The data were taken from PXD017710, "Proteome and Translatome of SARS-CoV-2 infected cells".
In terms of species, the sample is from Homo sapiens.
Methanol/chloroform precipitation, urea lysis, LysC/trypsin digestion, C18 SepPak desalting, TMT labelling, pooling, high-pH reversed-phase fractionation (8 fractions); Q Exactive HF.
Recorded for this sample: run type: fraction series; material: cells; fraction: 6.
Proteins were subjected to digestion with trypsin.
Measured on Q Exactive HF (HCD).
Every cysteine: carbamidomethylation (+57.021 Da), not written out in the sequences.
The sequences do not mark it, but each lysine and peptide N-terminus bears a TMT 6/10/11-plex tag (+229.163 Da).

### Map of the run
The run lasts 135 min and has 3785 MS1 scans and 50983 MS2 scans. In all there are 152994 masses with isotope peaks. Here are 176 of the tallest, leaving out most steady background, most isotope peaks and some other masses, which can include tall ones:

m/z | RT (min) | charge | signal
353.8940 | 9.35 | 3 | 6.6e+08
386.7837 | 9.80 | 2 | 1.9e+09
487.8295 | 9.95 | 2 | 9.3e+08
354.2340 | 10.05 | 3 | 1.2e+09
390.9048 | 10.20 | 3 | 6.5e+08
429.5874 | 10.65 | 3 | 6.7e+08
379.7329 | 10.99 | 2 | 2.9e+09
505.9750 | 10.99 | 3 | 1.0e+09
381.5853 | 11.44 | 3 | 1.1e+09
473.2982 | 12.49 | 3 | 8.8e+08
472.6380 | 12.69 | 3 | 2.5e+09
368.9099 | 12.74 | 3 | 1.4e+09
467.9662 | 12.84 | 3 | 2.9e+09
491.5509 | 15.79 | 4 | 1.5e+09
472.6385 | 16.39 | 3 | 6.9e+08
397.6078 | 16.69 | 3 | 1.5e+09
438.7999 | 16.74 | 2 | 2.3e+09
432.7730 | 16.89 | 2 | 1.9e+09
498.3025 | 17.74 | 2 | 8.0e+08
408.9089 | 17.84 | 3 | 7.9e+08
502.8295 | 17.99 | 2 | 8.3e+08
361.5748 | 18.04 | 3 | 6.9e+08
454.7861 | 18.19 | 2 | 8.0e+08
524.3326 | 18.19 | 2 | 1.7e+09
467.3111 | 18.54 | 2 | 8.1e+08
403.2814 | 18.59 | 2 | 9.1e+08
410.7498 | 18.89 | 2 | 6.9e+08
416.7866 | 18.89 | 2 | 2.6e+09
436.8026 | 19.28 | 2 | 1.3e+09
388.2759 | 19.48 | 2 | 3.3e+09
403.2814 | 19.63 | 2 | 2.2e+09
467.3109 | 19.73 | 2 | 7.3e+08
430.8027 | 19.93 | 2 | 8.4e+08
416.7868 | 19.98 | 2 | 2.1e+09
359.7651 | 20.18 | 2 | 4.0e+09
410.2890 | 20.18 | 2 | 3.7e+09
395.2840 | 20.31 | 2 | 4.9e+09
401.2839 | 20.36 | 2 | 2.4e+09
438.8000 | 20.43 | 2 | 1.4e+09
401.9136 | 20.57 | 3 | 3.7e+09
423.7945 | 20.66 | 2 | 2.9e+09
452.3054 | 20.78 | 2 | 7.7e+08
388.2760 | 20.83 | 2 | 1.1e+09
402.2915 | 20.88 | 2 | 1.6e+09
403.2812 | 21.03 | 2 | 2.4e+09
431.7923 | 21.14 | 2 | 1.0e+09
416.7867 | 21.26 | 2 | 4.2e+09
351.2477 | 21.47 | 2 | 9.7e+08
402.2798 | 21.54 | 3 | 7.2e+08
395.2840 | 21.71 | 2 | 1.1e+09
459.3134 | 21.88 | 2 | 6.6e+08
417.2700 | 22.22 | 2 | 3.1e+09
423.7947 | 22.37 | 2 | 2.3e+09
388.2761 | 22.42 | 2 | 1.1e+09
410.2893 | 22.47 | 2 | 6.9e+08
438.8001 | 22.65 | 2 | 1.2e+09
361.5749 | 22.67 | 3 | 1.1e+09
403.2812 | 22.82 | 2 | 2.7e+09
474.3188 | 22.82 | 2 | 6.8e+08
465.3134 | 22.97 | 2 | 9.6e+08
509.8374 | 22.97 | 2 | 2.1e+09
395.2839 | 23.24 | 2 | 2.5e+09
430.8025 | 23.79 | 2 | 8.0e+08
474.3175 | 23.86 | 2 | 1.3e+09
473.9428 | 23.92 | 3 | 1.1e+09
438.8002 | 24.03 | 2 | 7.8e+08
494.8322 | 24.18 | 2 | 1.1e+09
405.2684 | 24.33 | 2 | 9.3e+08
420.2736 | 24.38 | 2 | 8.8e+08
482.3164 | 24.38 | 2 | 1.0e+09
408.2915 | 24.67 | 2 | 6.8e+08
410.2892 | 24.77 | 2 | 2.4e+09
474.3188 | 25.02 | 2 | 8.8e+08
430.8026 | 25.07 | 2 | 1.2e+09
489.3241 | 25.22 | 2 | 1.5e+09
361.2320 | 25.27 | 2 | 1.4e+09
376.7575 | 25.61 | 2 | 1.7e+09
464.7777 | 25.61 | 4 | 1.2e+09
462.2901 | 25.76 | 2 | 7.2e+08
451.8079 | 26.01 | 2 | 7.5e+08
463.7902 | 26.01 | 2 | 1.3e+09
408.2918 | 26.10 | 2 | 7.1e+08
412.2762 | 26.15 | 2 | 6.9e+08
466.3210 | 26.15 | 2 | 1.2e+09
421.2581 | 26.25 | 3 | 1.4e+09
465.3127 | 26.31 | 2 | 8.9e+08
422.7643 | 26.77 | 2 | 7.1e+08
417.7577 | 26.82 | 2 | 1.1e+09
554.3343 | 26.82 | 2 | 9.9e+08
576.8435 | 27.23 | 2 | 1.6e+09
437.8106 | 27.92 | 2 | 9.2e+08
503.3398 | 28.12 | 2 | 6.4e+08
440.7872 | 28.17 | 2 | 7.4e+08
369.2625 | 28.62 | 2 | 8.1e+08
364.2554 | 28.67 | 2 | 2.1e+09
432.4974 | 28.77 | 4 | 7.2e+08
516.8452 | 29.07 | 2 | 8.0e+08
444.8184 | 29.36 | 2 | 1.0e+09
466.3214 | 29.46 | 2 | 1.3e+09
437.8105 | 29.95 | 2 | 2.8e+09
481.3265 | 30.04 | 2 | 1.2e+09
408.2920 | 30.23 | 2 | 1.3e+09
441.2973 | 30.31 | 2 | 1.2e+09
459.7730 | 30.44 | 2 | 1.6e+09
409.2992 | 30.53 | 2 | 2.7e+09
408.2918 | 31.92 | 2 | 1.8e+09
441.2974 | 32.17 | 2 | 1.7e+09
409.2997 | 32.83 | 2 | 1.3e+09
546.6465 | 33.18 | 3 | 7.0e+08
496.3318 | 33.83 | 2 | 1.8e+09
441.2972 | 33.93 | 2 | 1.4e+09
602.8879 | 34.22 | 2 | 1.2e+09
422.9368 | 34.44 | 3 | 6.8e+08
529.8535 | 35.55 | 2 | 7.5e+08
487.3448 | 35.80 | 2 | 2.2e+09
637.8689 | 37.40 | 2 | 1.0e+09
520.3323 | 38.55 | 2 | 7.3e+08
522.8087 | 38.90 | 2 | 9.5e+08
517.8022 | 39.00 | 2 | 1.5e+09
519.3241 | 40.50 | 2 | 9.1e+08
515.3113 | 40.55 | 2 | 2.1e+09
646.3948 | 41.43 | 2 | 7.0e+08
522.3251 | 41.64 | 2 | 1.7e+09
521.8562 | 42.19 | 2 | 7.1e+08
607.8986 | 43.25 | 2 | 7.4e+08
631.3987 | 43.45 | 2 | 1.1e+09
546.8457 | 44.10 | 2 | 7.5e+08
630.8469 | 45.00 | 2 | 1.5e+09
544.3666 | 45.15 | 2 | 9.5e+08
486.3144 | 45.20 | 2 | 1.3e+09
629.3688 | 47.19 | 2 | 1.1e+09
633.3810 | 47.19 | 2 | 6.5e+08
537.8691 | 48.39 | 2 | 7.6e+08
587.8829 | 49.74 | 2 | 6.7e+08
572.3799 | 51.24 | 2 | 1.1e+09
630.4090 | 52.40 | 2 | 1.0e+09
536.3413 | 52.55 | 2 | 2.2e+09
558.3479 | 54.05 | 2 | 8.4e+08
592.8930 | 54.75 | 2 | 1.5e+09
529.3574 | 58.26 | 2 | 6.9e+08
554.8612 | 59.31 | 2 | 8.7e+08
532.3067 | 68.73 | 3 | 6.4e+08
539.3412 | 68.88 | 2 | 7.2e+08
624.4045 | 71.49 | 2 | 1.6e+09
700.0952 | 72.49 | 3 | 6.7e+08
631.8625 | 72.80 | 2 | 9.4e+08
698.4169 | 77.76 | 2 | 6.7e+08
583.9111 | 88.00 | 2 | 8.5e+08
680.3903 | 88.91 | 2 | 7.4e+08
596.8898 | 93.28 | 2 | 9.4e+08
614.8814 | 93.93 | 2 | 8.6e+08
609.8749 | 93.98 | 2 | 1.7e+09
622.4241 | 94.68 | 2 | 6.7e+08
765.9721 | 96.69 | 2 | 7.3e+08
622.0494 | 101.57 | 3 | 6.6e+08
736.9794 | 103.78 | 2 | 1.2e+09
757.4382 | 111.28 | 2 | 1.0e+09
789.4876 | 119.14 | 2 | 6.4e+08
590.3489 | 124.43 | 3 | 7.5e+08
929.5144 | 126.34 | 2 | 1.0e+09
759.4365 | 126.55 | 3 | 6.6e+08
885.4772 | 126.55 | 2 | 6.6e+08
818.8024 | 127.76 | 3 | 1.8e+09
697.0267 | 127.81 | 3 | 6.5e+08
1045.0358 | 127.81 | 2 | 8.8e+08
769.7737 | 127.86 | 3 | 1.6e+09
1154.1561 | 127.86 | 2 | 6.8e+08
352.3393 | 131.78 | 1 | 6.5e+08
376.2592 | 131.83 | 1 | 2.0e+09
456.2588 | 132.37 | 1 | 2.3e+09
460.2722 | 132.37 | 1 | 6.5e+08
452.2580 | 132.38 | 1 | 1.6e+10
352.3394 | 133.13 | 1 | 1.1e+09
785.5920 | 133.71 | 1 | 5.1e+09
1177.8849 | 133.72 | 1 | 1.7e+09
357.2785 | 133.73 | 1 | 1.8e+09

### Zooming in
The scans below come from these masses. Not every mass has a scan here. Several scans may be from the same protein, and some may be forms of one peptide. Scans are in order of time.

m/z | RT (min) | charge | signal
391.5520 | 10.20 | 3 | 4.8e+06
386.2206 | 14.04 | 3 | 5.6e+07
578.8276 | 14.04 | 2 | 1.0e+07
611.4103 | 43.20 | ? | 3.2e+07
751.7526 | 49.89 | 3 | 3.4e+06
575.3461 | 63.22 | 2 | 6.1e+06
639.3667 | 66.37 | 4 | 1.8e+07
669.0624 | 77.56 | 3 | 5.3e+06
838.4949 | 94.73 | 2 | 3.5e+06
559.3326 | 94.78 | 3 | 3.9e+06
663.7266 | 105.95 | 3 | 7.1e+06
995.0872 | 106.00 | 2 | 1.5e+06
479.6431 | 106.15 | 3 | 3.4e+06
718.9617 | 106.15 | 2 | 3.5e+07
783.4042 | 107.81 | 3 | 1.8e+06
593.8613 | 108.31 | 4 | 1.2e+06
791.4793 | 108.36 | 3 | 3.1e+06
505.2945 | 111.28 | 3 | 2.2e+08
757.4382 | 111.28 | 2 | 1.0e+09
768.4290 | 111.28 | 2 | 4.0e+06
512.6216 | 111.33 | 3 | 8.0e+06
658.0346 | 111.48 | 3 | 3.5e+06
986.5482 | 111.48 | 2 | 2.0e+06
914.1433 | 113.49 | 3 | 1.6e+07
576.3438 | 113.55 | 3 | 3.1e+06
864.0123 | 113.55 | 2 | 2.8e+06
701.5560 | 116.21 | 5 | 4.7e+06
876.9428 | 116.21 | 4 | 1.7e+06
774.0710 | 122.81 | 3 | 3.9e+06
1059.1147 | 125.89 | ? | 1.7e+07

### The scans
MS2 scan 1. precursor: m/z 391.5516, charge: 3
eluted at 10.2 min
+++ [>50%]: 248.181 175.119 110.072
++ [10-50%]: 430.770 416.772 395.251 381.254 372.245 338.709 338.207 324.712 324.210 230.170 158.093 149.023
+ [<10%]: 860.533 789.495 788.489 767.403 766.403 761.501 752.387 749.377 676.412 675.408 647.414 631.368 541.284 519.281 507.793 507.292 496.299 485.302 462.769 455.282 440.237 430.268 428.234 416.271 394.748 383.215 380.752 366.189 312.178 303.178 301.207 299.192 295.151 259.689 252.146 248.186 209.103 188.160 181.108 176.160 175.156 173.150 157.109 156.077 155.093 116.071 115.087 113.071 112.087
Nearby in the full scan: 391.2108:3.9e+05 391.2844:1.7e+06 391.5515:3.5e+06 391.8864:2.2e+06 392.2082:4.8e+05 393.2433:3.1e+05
Candidates:
1. AAM(+15.99)ITHQR (almost certain)
Peak annotations: 175.119 = y1 +R | 303.178 = y2 +Q | 440.237 = y3 +H | 541.284 = y4 +T | 301.207 = b1 +A | 372.245 = b2 +A | 519.281 = b3 +M(+15.99) | 157.109 = y1-H2O | 158.093 = y1-NH3 | 455.282 = b3-CH4SO | 110.072 = Imm-H | 112.087 = Imm-R-NH3 | 230.170 = tag ion

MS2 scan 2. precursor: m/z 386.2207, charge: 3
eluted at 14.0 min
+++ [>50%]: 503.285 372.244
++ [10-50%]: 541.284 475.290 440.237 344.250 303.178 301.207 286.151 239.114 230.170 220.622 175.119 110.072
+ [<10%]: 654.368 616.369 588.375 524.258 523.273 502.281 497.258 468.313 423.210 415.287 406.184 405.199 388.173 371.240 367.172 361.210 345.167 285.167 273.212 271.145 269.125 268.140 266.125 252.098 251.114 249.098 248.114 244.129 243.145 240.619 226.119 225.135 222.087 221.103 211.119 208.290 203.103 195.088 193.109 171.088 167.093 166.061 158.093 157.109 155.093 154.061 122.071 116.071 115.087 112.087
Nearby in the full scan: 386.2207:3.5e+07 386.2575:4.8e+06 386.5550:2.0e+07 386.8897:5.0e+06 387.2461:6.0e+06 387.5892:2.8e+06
Relative to scan 1, this peptide measures about 15.99 Da lighter. Recurring here: that scan's b1, b2, y1, y2, y3 and y4. Shifted by that mass: that scan's b3 to 503.285.
Candidates:
1. AAMITHQR (almost certain)
Peak annotations: 175.119 = y1 +R | 303.178 = y2 +Q | 440.237 = y3 +H | 220.622 = y3++ | 541.284 = y4 +T | 271.145 = y4++ | 654.368 = y5 +I | 301.207 = b1 +A | 372.244 = b2 +A | 503.285 = b3 +M | 616.369 = b4 +I | 157.109 = y1-H2O | 158.093 = y1-NH3 | 285.167 = y2-H2O | 286.151 = y2-NH3 | 423.210 = y3-NH3 | 523.273 = y4-H2O | 524.258 = y4-NH3 | 273.212 = a1 | 344.250 = a2 | 475.290 = a3 | 588.375 = a4 | 211.119 = int TH-CO | 221.103 = int TH-H2O | 239.114 = int TH | 266.125 = int HQ | 367.172 = int THQ | 110.072 = Imm-H | 112.087 = Imm-R-NH3 | 230.170 = tag ion

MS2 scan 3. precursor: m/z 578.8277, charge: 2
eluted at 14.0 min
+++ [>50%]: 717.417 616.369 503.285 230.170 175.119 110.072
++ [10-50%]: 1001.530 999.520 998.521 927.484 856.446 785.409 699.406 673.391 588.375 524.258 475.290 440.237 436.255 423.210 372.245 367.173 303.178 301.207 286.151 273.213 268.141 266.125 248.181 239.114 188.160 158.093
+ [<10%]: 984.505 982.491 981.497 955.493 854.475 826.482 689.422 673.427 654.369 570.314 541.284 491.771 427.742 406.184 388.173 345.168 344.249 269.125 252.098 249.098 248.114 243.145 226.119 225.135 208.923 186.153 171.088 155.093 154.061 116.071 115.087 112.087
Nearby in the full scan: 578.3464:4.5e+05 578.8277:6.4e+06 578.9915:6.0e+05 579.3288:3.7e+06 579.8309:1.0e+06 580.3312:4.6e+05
The same neutral mass as scan 2, in a different charge state and at about the same time. Shared peaks include that scan's b2, b3, b4, y1, y2, y3, y4 and y5.
Candidates:
1. AAMITHQR (almost certain)
Peak annotations: 175.119 = y1 +R | 303.178 = y2 +Q | 440.237 = y3 +H | 541.284 = y4 +T | 654.369 = y5 +I | 785.409 = y6 +M | 856.446 = y7 +A | 301.207 = b1 +A | 372.245 = b2 +A | 503.285 = b3 +M | 616.369 = b4 +I | 717.417 = b5 +T | 854.475 = b6 +H | 427.742 = b6++ | 491.771 = b7++ +Q | 158.093 = y1-NH3 | 286.151 = y2-NH3 | 423.210 = y3-NH3 | 524.258 = y4-NH3 | 699.406 = b5-H2O | 273.213 = a1 | 344.249 = a2 | 475.290 = a3 | 588.375 = a4 | 689.422 = a5 | 826.482 = a6 | 570.314 = prec-NH3++ | 239.114 = int TH | 266.125 = int HQ | 367.173 = int THQ | 110.072 = Imm-H | 112.087 = Imm-R-NH3 | 230.170 = tag ion

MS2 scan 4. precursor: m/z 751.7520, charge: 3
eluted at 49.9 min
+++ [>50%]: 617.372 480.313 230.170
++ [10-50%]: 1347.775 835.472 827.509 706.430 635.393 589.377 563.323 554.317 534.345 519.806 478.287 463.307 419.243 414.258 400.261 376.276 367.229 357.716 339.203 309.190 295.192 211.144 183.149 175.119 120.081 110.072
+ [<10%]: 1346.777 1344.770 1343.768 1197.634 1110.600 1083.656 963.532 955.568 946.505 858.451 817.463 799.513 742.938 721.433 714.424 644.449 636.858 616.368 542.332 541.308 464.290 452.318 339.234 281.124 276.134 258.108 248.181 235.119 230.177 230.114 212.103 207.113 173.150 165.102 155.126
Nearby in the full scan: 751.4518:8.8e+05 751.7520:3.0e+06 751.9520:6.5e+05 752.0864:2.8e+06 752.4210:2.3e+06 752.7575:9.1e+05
Candidates:
1. HLHPIQTSFQEATASK (almost certain)
Peak annotations: 376.276 = y1 +K | 463.307 = y2 +S | 534.345 = y3 +A | 635.393 = y4 +T | 706.430 = y5 +A | 835.472 = y6 +E | 963.532 = y7 +Q | 1110.600 = y8 +F | 1197.634 = y9 +S | 367.229 = b1 +H | 480.313 = b2 +L | 617.372 = b3 +H | 309.190 = b3++ | 714.424 = b4 +P | 357.716 = b4++ | 827.509 = b5 +I | 414.258 = b5++ | 955.568 = b6 +Q | 478.287 = b6++ | 817.463 = y6-H2O | 946.505 = y7-NH3 | 519.806 = b7-H2O++ | 563.323 = b8-H2O++ | 636.858 = b9-H2O++ | 339.234 = a1 | 452.318 = a2 | 589.377 = a3 | 799.513 = a5 | 183.149 = int PI-CO | 211.144 = int PI | 212.103 = int QT-H2O | 230.114 = int QT | 235.119 = int HP | 258.108 = int QE | 276.134 = int FQ | 339.203 = int PIQ | 110.072 = Imm-H | 120.081 = Imm-F | 230.170 = tag ion

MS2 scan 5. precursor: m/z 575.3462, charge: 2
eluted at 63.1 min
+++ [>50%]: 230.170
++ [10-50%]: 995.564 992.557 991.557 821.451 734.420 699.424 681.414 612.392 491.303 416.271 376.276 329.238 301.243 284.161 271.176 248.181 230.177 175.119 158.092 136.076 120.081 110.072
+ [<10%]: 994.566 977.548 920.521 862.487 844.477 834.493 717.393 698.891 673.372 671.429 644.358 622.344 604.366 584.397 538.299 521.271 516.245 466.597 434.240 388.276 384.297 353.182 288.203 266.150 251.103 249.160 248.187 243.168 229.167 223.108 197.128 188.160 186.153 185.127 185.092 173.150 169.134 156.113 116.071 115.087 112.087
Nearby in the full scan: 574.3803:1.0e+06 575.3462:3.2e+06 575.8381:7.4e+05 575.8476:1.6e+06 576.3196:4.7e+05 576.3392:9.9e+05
Candidates:
1. VSPVSYLR (almost certain)
Peak annotations: 175.119 = y1 +R | 288.203 = y2 +L | 538.299 = y4 +SY | 734.420 = y6 +PV | 821.451 = y7 +S | 329.238 = b1 +V | 416.271 = b2 +S | 612.392 = b4 +PV | 699.424 = b5 +S | 862.487 = b6 +Y | 158.092 = y1-NH3 | 271.176 = y2-NH3 | 434.240 = y3-NH3 | 521.271 = y4-NH3 | 717.393 = y6-NH3 | 681.414 = b5-H2O | 844.477 = b6-H2O | 301.243 = a1 | 388.276 = a2 | 584.397 = a4 | 671.429 = a5 | 834.493 = a6 | 266.150 = int SPV-H2O | 284.161 = int SPV | 112.087 = Imm-R-NH3 | 136.076 = Imm-Y | 230.170 = tag ion

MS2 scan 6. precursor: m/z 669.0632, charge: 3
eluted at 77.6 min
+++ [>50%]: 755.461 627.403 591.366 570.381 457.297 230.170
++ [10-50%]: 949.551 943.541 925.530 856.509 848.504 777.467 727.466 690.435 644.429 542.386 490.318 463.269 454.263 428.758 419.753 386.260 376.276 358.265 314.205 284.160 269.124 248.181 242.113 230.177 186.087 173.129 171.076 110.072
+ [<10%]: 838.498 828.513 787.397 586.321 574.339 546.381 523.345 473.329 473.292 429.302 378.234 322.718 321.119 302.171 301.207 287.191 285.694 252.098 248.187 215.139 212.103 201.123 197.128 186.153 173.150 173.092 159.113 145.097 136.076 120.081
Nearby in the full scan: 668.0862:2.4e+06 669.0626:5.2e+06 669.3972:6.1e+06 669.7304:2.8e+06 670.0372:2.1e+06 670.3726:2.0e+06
Candidates:
1. GVAIGQTSLTASVTNK (almost certain)
Peak annotations: 376.276 = y1 +K | 490.318 = y2 +N | 591.366 = y3 +T | 690.435 = y4 +V | 777.467 = y5 +S | 848.504 = y6 +A | 949.551 = y7 +T | 287.191 = b1 +G | 386.260 = b2 +V | 457.297 = b3 +A | 570.381 = b4 +I | 627.403 = b5 +G | 755.461 = b6 +Q | 856.509 = b7 +T | 943.541 = b8 +S | 473.292 = y2-NH3 | 574.339 = y3-NH3 | 838.498 = b7-H2O | 925.530 = b8-H2O | 358.265 = a2 | 429.302 = a3 | 542.386 = a4 | 727.466 = a6 | 828.513 = a7 | 145.097 = int TA-CO | 173.092 = int TA | 173.129 = int SL-CO | 186.087 = int GQ | 197.128 = int LT-H2O | 201.123 = int SL | 215.139 = int LT | 284.160 = int TSL-H2O | 302.171 = int TSL | 230.170 = tag ion

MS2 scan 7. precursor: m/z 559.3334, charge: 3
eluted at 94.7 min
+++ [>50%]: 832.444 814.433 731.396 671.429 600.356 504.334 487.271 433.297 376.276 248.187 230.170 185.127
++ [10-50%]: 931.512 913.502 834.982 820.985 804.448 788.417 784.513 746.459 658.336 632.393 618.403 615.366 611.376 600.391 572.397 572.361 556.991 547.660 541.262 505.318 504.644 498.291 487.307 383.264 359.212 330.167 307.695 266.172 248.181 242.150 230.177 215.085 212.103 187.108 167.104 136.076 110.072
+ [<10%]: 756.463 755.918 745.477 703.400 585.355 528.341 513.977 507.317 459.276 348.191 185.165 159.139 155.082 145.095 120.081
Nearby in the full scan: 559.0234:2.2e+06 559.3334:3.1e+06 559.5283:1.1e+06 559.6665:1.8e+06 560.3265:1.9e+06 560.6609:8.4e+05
Candidates:
1. EQLMTVLQAGK (almost certain)
Peak annotations: 376.276 = y1 +K | 433.297 = y2 +G | 504.334 = y3 +A | 632.393 = y4 +Q | 745.477 = y5 +L | 359.212 = b1 +E | 487.271 = b2 +Q | 600.356 = b3 +L | 731.396 = b4 +M | 832.444 = b5 +T | 931.512 = b6 +V | 487.307 = y3-NH3 | 615.366 = y4-NH3 | 814.433 = b5-H2O | 913.502 = b6-H2O | 459.276 = a2 | 572.361 = a3 | 703.400 = a4 | 804.448 = a5 | 242.150 = int QL | 230.170 = tag ion

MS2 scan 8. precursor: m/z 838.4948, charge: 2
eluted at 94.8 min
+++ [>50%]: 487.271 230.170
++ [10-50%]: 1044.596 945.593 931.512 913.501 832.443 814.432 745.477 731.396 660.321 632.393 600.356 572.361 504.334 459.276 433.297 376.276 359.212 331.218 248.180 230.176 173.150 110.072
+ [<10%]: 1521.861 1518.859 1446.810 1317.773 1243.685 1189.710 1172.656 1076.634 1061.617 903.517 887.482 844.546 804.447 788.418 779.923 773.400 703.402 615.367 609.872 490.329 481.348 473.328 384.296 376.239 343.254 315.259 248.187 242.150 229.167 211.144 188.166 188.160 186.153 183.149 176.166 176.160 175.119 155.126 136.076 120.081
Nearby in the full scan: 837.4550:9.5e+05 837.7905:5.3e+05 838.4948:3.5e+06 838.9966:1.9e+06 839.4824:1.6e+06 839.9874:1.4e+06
Same neutral mass as scan 7, in a different charge state and at about the same time. Shared peaks include scan 7's b4, b5, b6, y1, y2, y3, y4 and y5.
Candidates:
1. EQLMTVLQAGK (almost certain)
Peak annotations: 376.276 = y1 +K | 433.297 = y2 +G | 504.334 = y3 +A | 632.393 = y4 +Q | 745.477 = y5 +L | 844.546 = y6 +V | 945.593 = y7 +T | 1076.634 = y8 +M | 1189.710 = y9 +L | 1317.773 = y10 +Q | 359.212 = b1 +E | 487.271 = b2 +Q | 600.356 = b3 +L | 731.396 = b4 +M | 832.443 = b5 +T | 931.512 = b6 +V | 1044.596 = b7 +L | 1172.656 = b8 +Q | 1243.685 = b9 +A | 615.367 = y4-NH3 | 814.432 = b5-H2O | 913.501 = b6-H2O | 331.218 = a1 | 459.276 = a2 | 572.361 = a3 | 703.402 = a4 | 804.447 = a5 | 903.517 = a6 | 242.150 = int QL | 230.170 = tag ion

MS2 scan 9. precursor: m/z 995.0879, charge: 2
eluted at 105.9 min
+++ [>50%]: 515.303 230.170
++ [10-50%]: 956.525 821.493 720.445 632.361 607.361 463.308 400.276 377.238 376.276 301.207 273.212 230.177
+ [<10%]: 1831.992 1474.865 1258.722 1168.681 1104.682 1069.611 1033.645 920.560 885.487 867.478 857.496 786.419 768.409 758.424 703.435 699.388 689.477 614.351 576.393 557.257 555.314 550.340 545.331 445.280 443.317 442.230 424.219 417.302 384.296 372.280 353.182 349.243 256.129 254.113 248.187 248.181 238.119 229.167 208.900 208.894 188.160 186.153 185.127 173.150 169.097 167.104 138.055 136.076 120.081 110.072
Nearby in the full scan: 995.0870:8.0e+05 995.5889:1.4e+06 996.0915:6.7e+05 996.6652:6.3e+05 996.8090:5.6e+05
Candidates:
1. AVDPSSVALVTLGSSK (almost certain)
Peak annotations: 376.276 = y1 +K | 463.308 = y2 +S | 550.340 = y3 +S | 607.361 = y4 +G | 720.445 = y5 +L | 821.493 = y6 +T | 920.560 = y7 +V | 1033.645 = y8 +L | 1104.682 = y9 +A | 1474.865 = y13 | 301.207 = b1 +A | 400.276 = b2 +V | 515.303 = b3 +D | 699.388 = b5 +PS | 786.419 = b6 +S | 885.487 = b7 +V | 956.525 = b8 +A | 1069.611 = b9 +L | 1168.681 = b10 +V | 768.409 = b6-H2O | 867.478 = b7-H2O | 273.212 = a1 | 372.280 = a2 | 758.424 = a6 | 857.496 = a7 | 185.127 = int AL | 442.230 = int PSSVA | 555.314 = int PSSVAL | 230.170 = tag ion

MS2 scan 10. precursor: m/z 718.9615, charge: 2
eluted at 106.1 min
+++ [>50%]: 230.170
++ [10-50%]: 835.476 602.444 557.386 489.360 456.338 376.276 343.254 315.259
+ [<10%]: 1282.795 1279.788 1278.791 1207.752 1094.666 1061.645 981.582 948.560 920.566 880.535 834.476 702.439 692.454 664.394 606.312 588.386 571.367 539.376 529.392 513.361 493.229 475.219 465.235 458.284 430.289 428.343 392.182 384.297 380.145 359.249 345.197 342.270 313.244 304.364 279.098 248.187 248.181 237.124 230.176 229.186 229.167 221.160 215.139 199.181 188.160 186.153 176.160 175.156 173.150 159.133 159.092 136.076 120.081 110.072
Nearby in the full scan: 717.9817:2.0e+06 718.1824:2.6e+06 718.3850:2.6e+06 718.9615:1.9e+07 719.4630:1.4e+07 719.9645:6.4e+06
Candidates:
1. IITYDLIK (almost certain)
Peak annotations: 376.276 = y1 +K | 489.360 = y2 +I | 602.444 = y3 +L | 880.535 = y5 +YD | 981.582 = y6 +T | 1094.666 = y7 +I | 343.254 = b1 +I | 456.338 = b2 +I | 557.386 = b3 +T | 835.476 = b5 +YD | 948.560 = b6 +L | 1061.645 = b7 +I | 359.249 = y1-NH3 | 539.376 = b3-H2O | 702.439 = b4-H2O | 315.259 = a1 | 428.343 = a2 | 529.392 = a3 | 920.566 = a6 | 215.139 = int IT | 279.098 = int YD | 380.145 = int TYD | 392.182 = int YDL | 493.229 = int ITYD | 136.076 = Imm-Y | 230.170 = tag ion

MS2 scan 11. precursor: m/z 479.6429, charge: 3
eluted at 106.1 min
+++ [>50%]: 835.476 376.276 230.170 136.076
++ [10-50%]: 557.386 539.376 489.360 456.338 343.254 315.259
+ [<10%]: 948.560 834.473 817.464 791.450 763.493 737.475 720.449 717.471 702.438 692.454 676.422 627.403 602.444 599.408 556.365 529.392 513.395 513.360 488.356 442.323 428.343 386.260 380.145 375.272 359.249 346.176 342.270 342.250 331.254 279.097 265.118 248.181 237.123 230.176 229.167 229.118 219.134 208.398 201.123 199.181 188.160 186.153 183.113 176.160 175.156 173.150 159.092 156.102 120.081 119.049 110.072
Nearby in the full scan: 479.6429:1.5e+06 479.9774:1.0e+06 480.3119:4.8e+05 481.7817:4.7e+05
Same neutral mass as scan 10, in a different charge state and at about the same time. Shared peaks include that scan's b1, b2, b3, b5, b6, y1, y2 and y3.
Candidates:
1. IITYDLIK (almost certain)
Peak annotations: 376.276 = y1 +K | 489.360 = y2 +I | 602.444 = y3 +L | 717.471 = y4 +D | 343.254 = b1 +I | 456.338 = b2 +I | 557.386 = b3 +T | 720.449 = b4 +Y | 835.476 = b5 +D | 948.560 = b6 +L | 359.249 = y1-NH3 | 539.376 = b3-H2O | 702.438 = b4-H2O | 817.464 = b5-H2O | 315.259 = a1 | 428.343 = a2 | 529.392 = a3 | 692.454 = a4 | 201.123 = int DL-CO | 229.118 = int DL | 237.123 = int TY-CO | 265.118 = int TY | 279.097 = int YD | 380.145 = int TYD | 136.076 = Imm-Y | 230.170 = tag ion

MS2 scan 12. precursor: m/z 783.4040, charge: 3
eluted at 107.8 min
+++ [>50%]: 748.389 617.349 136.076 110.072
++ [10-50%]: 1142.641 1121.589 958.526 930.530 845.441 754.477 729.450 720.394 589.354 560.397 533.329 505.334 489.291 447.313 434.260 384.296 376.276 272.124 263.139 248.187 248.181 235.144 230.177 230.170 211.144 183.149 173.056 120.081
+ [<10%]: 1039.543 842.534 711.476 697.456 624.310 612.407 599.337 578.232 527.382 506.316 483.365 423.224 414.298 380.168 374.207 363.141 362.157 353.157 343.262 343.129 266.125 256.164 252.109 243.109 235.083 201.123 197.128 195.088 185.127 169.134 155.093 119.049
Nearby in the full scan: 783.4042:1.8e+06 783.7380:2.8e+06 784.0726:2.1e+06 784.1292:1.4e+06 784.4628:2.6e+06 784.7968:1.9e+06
Candidates:
1. TGTQMPIYVTGITNHQNPF (highly likely)
Peak annotations: 263.139 = y2 +PF | 489.291 = b3 +TGT | 617.349 = b4 +Q | 748.389 = b5 +M | 845.441 = b6 +P | 958.526 = b7 +I | 1121.589 = b8 +Y | 599.337 = b4-H2O | 589.354 = a4 | 720.394 = a5 | 930.530 = a7 | 183.149 = int PI-CO | 201.123 = int VT | 211.144 = int PI | 243.109 = int QN | 252.109 = int NH | 266.125 = int HQ | 353.157 = int TNH | 374.207 = int PIY | 380.168 = int NHQ | 110.072 = Imm-H | 120.081 = Imm-F | 136.076 = Imm-Y | 230.170 = tag ion

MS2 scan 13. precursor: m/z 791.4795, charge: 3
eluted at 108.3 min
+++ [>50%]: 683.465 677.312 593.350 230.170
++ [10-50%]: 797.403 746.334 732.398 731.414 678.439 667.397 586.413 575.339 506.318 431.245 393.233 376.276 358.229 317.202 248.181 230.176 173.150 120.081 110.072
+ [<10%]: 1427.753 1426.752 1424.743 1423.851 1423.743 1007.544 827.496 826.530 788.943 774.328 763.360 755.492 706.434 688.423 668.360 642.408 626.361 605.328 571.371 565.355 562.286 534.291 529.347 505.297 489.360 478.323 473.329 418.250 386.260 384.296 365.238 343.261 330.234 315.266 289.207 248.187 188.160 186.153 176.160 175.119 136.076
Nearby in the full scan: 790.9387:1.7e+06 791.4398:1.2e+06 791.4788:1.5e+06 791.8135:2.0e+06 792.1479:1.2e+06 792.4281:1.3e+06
Candidates:
1. QFYEPKPDLLPPLK (almost certain)
Peak annotations: 376.276 = y1 +K | 489.360 = y2 +L | 586.413 = y3 +P | 683.465 = y4 +P | 358.229 = b1 +Q | 505.297 = b2 +F | 668.360 = b3 +Y | 797.403 = b4 +E | 626.361 = b6++ +PK | 732.398 = b8++ +PD | 788.943 = b9++ +L | 330.234 = a1 | 667.397 = int PKPD | 120.081 = Imm-F | 136.076 = Imm-Y | 230.170 = tag ion

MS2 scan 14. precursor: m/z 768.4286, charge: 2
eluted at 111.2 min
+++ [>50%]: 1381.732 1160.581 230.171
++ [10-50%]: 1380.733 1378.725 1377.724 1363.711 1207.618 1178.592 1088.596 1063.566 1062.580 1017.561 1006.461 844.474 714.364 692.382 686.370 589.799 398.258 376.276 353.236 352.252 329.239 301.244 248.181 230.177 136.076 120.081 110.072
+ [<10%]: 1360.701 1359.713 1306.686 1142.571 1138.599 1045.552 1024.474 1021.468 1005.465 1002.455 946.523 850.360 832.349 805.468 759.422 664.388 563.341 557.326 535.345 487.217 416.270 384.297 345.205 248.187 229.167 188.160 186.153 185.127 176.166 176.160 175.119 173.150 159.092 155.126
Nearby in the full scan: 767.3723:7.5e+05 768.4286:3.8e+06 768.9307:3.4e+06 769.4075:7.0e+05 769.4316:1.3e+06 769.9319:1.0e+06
Candidates:
1. VSFELFADK with a sodium ion in place of a proton (+21.982 Da); the site is not settled (highly likely)
Peak annotations: 376.276 = y1 +K | 844.474 = y5 | 1207.618 = y8 +SFE | 329.239 = b1 +V | 416.270 = b2 +S | 563.341 = b3 +F | 692.382 = b4 +E | 805.468 = b5 +L | 1160.581 = b8 +FAD(+21.98) | 714.364 = y4-NH3 | 398.258 = b2-H2O | 1142.571 = b8-H2O | 301.244 = a1 | 535.345 = a3 | 664.388 = a4 | 759.422 = prec-H2O++ | 120.081 = Imm-F | 230.171 = tag ion

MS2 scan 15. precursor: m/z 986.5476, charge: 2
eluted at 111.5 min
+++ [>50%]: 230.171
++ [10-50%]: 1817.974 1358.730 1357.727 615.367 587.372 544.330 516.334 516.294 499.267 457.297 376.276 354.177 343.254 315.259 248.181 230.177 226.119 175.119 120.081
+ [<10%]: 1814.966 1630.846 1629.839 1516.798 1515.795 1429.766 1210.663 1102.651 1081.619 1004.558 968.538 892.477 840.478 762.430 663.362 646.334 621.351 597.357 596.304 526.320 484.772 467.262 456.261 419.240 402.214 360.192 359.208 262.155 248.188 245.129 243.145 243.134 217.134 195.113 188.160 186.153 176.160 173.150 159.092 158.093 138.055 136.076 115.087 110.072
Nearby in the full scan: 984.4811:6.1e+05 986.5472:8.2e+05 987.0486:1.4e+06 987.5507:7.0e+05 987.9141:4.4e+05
Candidates:
1. INSAPQQIEVFPPFR (almost certain)
Peak annotations: 175.119 = y1 +R | 419.240 = y3 +PF | 516.294 = y4 +P | 663.362 = y5 +F | 762.430 = y6 +V | 1004.558 = y8 +IE | 1357.727 = y11 +PQQ | 1515.795 = y13 +SA | 1629.839 = y14 +N | 343.254 = b1 +I | 457.297 = b2 +N | 544.330 = b3 +S | 615.367 = b4 +A | 840.478 = b6 +PQ | 968.538 = b7 +Q | 1081.619 = b8 +I | 1210.663 = b9 +E | 158.093 = y1-NH3 | 402.214 = y3-NH3 | 499.267 = y4-NH3 | 646.334 = y5-NH3 | 526.320 = b3-H2O | 597.357 = b4-H2O | 315.259 = a1 | 516.334 = a3 | 587.372 = a4 | 195.113 = int PP | 217.134 = int FP-CO | 226.119 = int PQ | 243.134 = int IE | 245.129 = int FP | 354.177 = int PQQ | 467.262 = int PQQI | 596.304 = int PQQIE | 120.081 = Imm-F | 230.171 = tag ion | 1358.730 = y11 iso1 | 1516.798 = y13 iso1 | 1630.846 = y14 iso1

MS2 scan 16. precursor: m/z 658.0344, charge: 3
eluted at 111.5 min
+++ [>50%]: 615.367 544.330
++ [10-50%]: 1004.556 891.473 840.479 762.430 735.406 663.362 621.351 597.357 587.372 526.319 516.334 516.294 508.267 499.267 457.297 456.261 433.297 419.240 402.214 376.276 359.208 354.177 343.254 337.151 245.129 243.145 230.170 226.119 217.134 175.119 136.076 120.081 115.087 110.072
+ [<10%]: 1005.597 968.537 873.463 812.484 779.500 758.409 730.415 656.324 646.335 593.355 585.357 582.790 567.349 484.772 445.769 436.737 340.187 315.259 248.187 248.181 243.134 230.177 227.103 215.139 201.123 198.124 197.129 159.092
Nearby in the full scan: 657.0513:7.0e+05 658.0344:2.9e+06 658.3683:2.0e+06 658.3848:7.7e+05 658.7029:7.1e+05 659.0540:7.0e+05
The same neutral mass as scan 15, in a different charge state and at about the same time. The peaks in common include that scan's b6, b7, y1, y3, y4, y5, y6 and y8.
Candidates:
1. INSAPQQIEVFPPFR (almost certain)
Peak annotations: 175.119 = y1 +R | 419.240 = y3 +PF | 516.294 = y4 +P | 663.362 = y5 +F | 762.430 = y6 +V | 891.473 = y7 +E | 1004.556 = y8 +I | 758.409 = y13++ | 343.254 = b1 +I | 457.297 = b2 +N | 544.330 = b3 +S | 615.367 = b4 +A | 840.479 = b6 +PQ | 968.537 = b7 +Q | 402.214 = y3-NH3 | 499.267 = y4-NH3 | 646.335 = y5-NH3 | 873.463 = y7-H2O | 526.319 = b3-H2O | 597.357 = b4-H2O | 315.259 = a1 | 516.334 = a3 | 587.372 = a4 | 812.484 = a6 | 198.124 = int PQ-CO | 215.139 = int IE-CO | 217.134 = int FP-CO | 226.119 = int PQ | 243.134 = int IE | 245.129 = int FP | 354.177 = int PQQ | 120.081 = Imm-F | 230.170 = tag ion

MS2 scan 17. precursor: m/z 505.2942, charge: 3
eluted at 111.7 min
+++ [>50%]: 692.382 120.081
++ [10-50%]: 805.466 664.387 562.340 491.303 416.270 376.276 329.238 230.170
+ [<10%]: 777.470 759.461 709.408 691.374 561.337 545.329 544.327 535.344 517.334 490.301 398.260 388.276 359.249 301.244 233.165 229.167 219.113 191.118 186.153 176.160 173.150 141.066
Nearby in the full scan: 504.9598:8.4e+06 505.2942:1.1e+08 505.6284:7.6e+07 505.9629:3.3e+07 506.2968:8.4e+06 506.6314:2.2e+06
Relative to scan 14, the neutral mass is about 21.98 Da lighter. The peaks in common include scan 14's b1, b2, b4, b5 and y1.
Candidates:
1. VSFELFADK (almost certain)
Peak annotations: 376.276 = y1 +K | 491.303 = y2 +D | 562.340 = y3 +A | 709.408 = y4 +F | 329.238 = b1 +V | 416.270 = b2 +S | 692.382 = b4 +FE | 805.466 = b5 +L | 359.249 = y1-NH3 | 544.327 = y3-H2O | 398.260 = b2-H2O | 545.329 = b3-H2O | 301.244 = a1 | 388.276 = a2 | 535.344 = a3 | 664.387 = a4 | 777.470 = a5 | 191.118 = int FA-CO | 219.113 = int FA | 120.081 = Imm-F | 230.170 = tag ion

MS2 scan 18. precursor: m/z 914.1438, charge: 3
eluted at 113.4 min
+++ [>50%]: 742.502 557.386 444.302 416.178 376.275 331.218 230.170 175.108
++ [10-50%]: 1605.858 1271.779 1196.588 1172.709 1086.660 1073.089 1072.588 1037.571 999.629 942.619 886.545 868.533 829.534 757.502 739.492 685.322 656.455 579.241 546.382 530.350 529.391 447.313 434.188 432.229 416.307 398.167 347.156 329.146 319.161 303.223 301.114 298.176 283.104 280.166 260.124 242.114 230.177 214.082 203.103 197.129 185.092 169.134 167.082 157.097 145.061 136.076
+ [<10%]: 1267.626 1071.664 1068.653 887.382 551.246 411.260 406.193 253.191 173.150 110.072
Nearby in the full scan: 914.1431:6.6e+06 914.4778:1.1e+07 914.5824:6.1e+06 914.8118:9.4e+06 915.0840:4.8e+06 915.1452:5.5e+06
Candidates: no confident match

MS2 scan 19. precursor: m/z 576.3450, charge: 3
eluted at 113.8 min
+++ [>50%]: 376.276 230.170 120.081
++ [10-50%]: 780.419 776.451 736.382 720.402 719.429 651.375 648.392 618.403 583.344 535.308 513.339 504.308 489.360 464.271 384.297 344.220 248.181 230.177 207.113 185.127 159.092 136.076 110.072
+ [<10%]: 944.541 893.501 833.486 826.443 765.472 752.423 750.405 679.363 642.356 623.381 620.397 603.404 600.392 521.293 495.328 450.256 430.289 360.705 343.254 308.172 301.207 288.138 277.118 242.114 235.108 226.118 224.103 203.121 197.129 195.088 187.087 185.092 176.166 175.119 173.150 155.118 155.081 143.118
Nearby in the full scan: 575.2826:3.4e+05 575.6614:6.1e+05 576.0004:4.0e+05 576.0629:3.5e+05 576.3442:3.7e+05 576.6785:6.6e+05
Candidates:
1. AYALAGVSFEIK (almost certain)
Peak annotations: 376.276 = y1 +K | 489.360 = y2 +I | 618.403 = y3 +E | 765.472 = y4 +F | 301.207 = b1 +A | 464.271 = b2 +Y | 535.308 = b3 +A | 648.392 = b4 +L | 719.429 = b5 +A | 776.451 = b6 +G | 600.392 = y3-H2O | 944.541 = b8-H2O | 620.397 = a4 | 185.127 = int AL | 207.113 = int YA-CO | 235.108 = int YA | 277.118 = int FE | 120.081 = Imm-F | 136.076 = Imm-Y | 230.170 = tag ion

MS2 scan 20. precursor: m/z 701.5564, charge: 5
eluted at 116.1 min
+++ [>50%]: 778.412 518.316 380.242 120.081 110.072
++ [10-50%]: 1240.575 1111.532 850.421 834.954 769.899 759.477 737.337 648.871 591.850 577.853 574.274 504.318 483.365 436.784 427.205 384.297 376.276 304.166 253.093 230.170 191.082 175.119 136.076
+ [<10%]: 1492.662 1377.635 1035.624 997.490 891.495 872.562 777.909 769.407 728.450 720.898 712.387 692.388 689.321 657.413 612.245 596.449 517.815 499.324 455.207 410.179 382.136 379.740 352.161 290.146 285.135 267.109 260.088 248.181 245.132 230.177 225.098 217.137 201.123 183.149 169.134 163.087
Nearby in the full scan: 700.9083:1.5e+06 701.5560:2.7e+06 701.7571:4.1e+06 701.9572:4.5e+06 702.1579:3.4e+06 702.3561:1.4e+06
Candidates:
1. KGDLYFNSGDLLMVDHENFIYFHDR (almost certain)
Peak annotations: 175.119 = y1 +R | 290.146 = y2 +D | 427.205 = y3 +H | 574.274 = y4 +F | 737.337 = y5 +Y | 850.421 = y6 +I | 997.490 = y7 +F | 1111.532 = y8 +N | 1240.575 = y9 +E | 1377.635 = y10 +H | 689.321 = y10++ | 1492.662 = y11 +D | 759.477 = b3 +KGD | 380.242 = b3++ | 872.562 = b4 +L | 436.784 = b4++ | 1035.624 = b5 +Y | 518.316 = b5++ | 591.850 = b6++ +F | 648.871 = b7++ +N | 692.388 = b8++ +S | 720.898 = b9++ +G | 778.412 = b10++ +D | 834.954 = b11++ +L | 891.495 = b12++ +L | 410.179 = y3-NH3 | 712.387 = b9-NH3++ | 769.407 = b10-H2O++ | 769.899 = b10-NH3++ | 217.137 = int LM-CO | 225.098 = int DH-CO | 245.132 = int LM | 253.093 = int DH | 260.088 = int SGD | 267.109 = int HE | 285.135 = int FH | 352.161 = int VDH | 382.136 = int DHE | 110.072 = Imm-H | 120.081 = Imm-F | 136.076 = Imm-Y | 230.170 = tag ion

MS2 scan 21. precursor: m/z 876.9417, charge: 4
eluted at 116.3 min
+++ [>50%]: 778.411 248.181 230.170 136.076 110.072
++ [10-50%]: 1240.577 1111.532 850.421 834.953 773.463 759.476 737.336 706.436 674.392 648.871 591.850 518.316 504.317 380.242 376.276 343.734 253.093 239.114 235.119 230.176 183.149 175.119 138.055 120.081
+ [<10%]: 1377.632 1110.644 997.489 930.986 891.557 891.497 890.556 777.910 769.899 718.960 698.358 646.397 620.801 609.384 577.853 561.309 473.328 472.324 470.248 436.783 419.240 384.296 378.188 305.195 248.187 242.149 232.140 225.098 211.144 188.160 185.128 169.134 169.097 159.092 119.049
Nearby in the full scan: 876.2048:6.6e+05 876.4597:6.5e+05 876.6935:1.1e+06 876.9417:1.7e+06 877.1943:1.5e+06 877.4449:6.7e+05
Candidates:
1. KGDLYFNSGDLLMVDHENFIYFHDR picked at isotope +1 (almost certain)
Peak annotations: 175.119 = y1 +R | 737.336 = y5 | 850.421 = y6 +I | 997.489 = y7 +F | 1111.532 = y8 +N | 1240.577 = y9 +E | 1377.632 = y10 +H | 759.476 = b3 +KGD | 380.242 = b3++ | 436.783 = b4++ +L | 518.316 = b5++ +Y | 591.850 = b6++ +F | 648.871 = b7++ +N | 778.411 = b10++ +SGD | 834.953 = b11++ +L | 891.497 = b12++ +L | 769.899 = b10-NH3++ | 225.098 = int DH-CO | 253.093 = int DH | 110.072 = Imm-H | 120.081 = Imm-F | 136.076 = Imm-Y | 230.170 = tag ion

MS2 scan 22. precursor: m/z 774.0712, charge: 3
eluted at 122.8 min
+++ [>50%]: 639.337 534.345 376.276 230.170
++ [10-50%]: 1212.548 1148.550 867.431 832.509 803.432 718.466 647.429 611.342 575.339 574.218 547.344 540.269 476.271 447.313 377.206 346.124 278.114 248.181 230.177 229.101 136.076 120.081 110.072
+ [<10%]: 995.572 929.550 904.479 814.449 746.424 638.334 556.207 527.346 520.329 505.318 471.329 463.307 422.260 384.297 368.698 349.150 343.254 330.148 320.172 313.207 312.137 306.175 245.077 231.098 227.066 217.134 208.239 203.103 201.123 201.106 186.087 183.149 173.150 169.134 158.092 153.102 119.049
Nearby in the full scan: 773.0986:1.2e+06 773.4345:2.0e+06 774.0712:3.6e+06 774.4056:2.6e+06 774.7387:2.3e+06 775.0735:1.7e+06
Candidates:
1. M(+15.99)YVPMTEDIYNAISAK (almost certain)
Peak annotations: 376.276 = y1 +K | 447.313 = y2 +A | 534.345 = y3 +S | 647.429 = y4 +I | 718.466 = y5 +A | 832.509 = y6 +N | 995.572 = y7 +Y | 377.206 = b1 +M(+15.99) | 540.269 = b2 +Y | 639.337 = b3 +V | 867.431 = b5 +PM | 1212.548 = b8 +TED | 476.271 = b2-CH4SO | 575.339 = b3-CH4SO | 803.432 = b5-CH4SO | 904.479 = b6-CH4SO | 1148.550 = b8-CH4SO | 611.342 = a3 | 158.092 = int NA-CO | 186.087 = int NA | 201.106 = int PM-CO | 201.123 = int IS | 203.103 = int TE-CO | 227.066 = int ED-H2O | 229.101 = int PM | 231.098 = int TE | 245.077 = int ED | 278.114 = int YN | 312.137 = int PMT-H2O | 330.148 = int PMT | 346.124 = int TED | 349.150 = int YNA | 574.218 = int PMTED | 136.076 = Imm-Y | 230.170 = tag ion

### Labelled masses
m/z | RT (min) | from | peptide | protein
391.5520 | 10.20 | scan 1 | AAM(+15.99)ITHQR | SLC27A2
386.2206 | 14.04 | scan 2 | AAMITHQR | SLC27A2
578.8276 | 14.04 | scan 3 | AAMITHQR | SLC27A2
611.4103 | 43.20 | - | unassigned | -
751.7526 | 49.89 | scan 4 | HLHPIQTSFQEATASK | NUP210
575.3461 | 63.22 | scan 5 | VSPVSYLR | NUP210
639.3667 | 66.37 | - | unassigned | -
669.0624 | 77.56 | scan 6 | GVAIGQTSLTASVTNK | NUP210
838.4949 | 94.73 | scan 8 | EQLMTVLQAGK | MYBBP1A
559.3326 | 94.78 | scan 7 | EQLMTVLQAGK | MYBBP1A
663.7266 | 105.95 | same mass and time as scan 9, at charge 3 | AVDPSSVALVTLGSSK | NUP210
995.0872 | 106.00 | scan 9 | AVDPSSVALVTLGSSK | NUP210
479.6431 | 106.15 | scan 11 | IITYDLIK | SLC27A2
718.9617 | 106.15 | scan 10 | IITYDLIK | SLC27A2
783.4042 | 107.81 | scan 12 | TGTQMPIYVTGITNHQNPF | NUP210
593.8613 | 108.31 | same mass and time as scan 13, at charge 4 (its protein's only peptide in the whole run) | QFYEPKPDLLPPLK | FANCI (rests on one peptide)
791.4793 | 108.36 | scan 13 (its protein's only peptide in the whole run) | QFYEPKPDLLPPLK | FANCI (rests on one peptide)
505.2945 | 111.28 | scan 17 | VSFELFADK | PPIA
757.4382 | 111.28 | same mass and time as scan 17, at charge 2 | VSFELFADK | PPIA
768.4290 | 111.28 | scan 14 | VSFELFADK and a sodium ion in place of a proton (+21.982 Da), position not fixed by the fragments | PPIA
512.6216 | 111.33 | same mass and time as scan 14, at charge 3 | VSFELFADK and a sodium ion in place of a proton (+21.982 Da), position not fixed by the fragments | PPIA
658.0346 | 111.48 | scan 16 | INSAPQQIEVFPPFR | NUP210
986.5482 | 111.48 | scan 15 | INSAPQQIEVFPPFR | NUP210
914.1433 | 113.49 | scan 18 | unassigned | -
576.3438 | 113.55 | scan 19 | AYALAGVSFEIK | NOMO1 (or a close relative)
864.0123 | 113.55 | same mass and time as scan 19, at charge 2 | AYALAGVSFEIK | NOMO1 (or a close relative)
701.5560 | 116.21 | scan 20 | KGDLYFNSGDLLMVDHENFIYFHDR | SLC27A2
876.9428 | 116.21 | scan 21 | KGDLYFNSGDLLMVDHENFIYFHDR picked at isotope +1 | SLC27A2
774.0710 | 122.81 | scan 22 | M(+15.99)YVPMTEDIYNAISAK | SLC27A2
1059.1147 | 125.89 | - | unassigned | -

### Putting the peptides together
- Scans 1, 2, 3, 10, 11, 20, 21 and 22: 4 peptides of Long-chain fatty acid transport protein 2 (SLC27A2, O14975). These scans cover residues 234-241, 391-398, 456-480 and 601-616 of its 620 residues.
- Scans 4, 5, 6, 9, 12, 15 and 16: 6 peptides of Nuclear pore membrane glycoprotein 210 (NUP210, Q8TEM1). These scans cover residues 645-660, 1048-1063, 1068-1082, 1181-1199, 1371-1378 and 1561-1576 of its 1887 residues.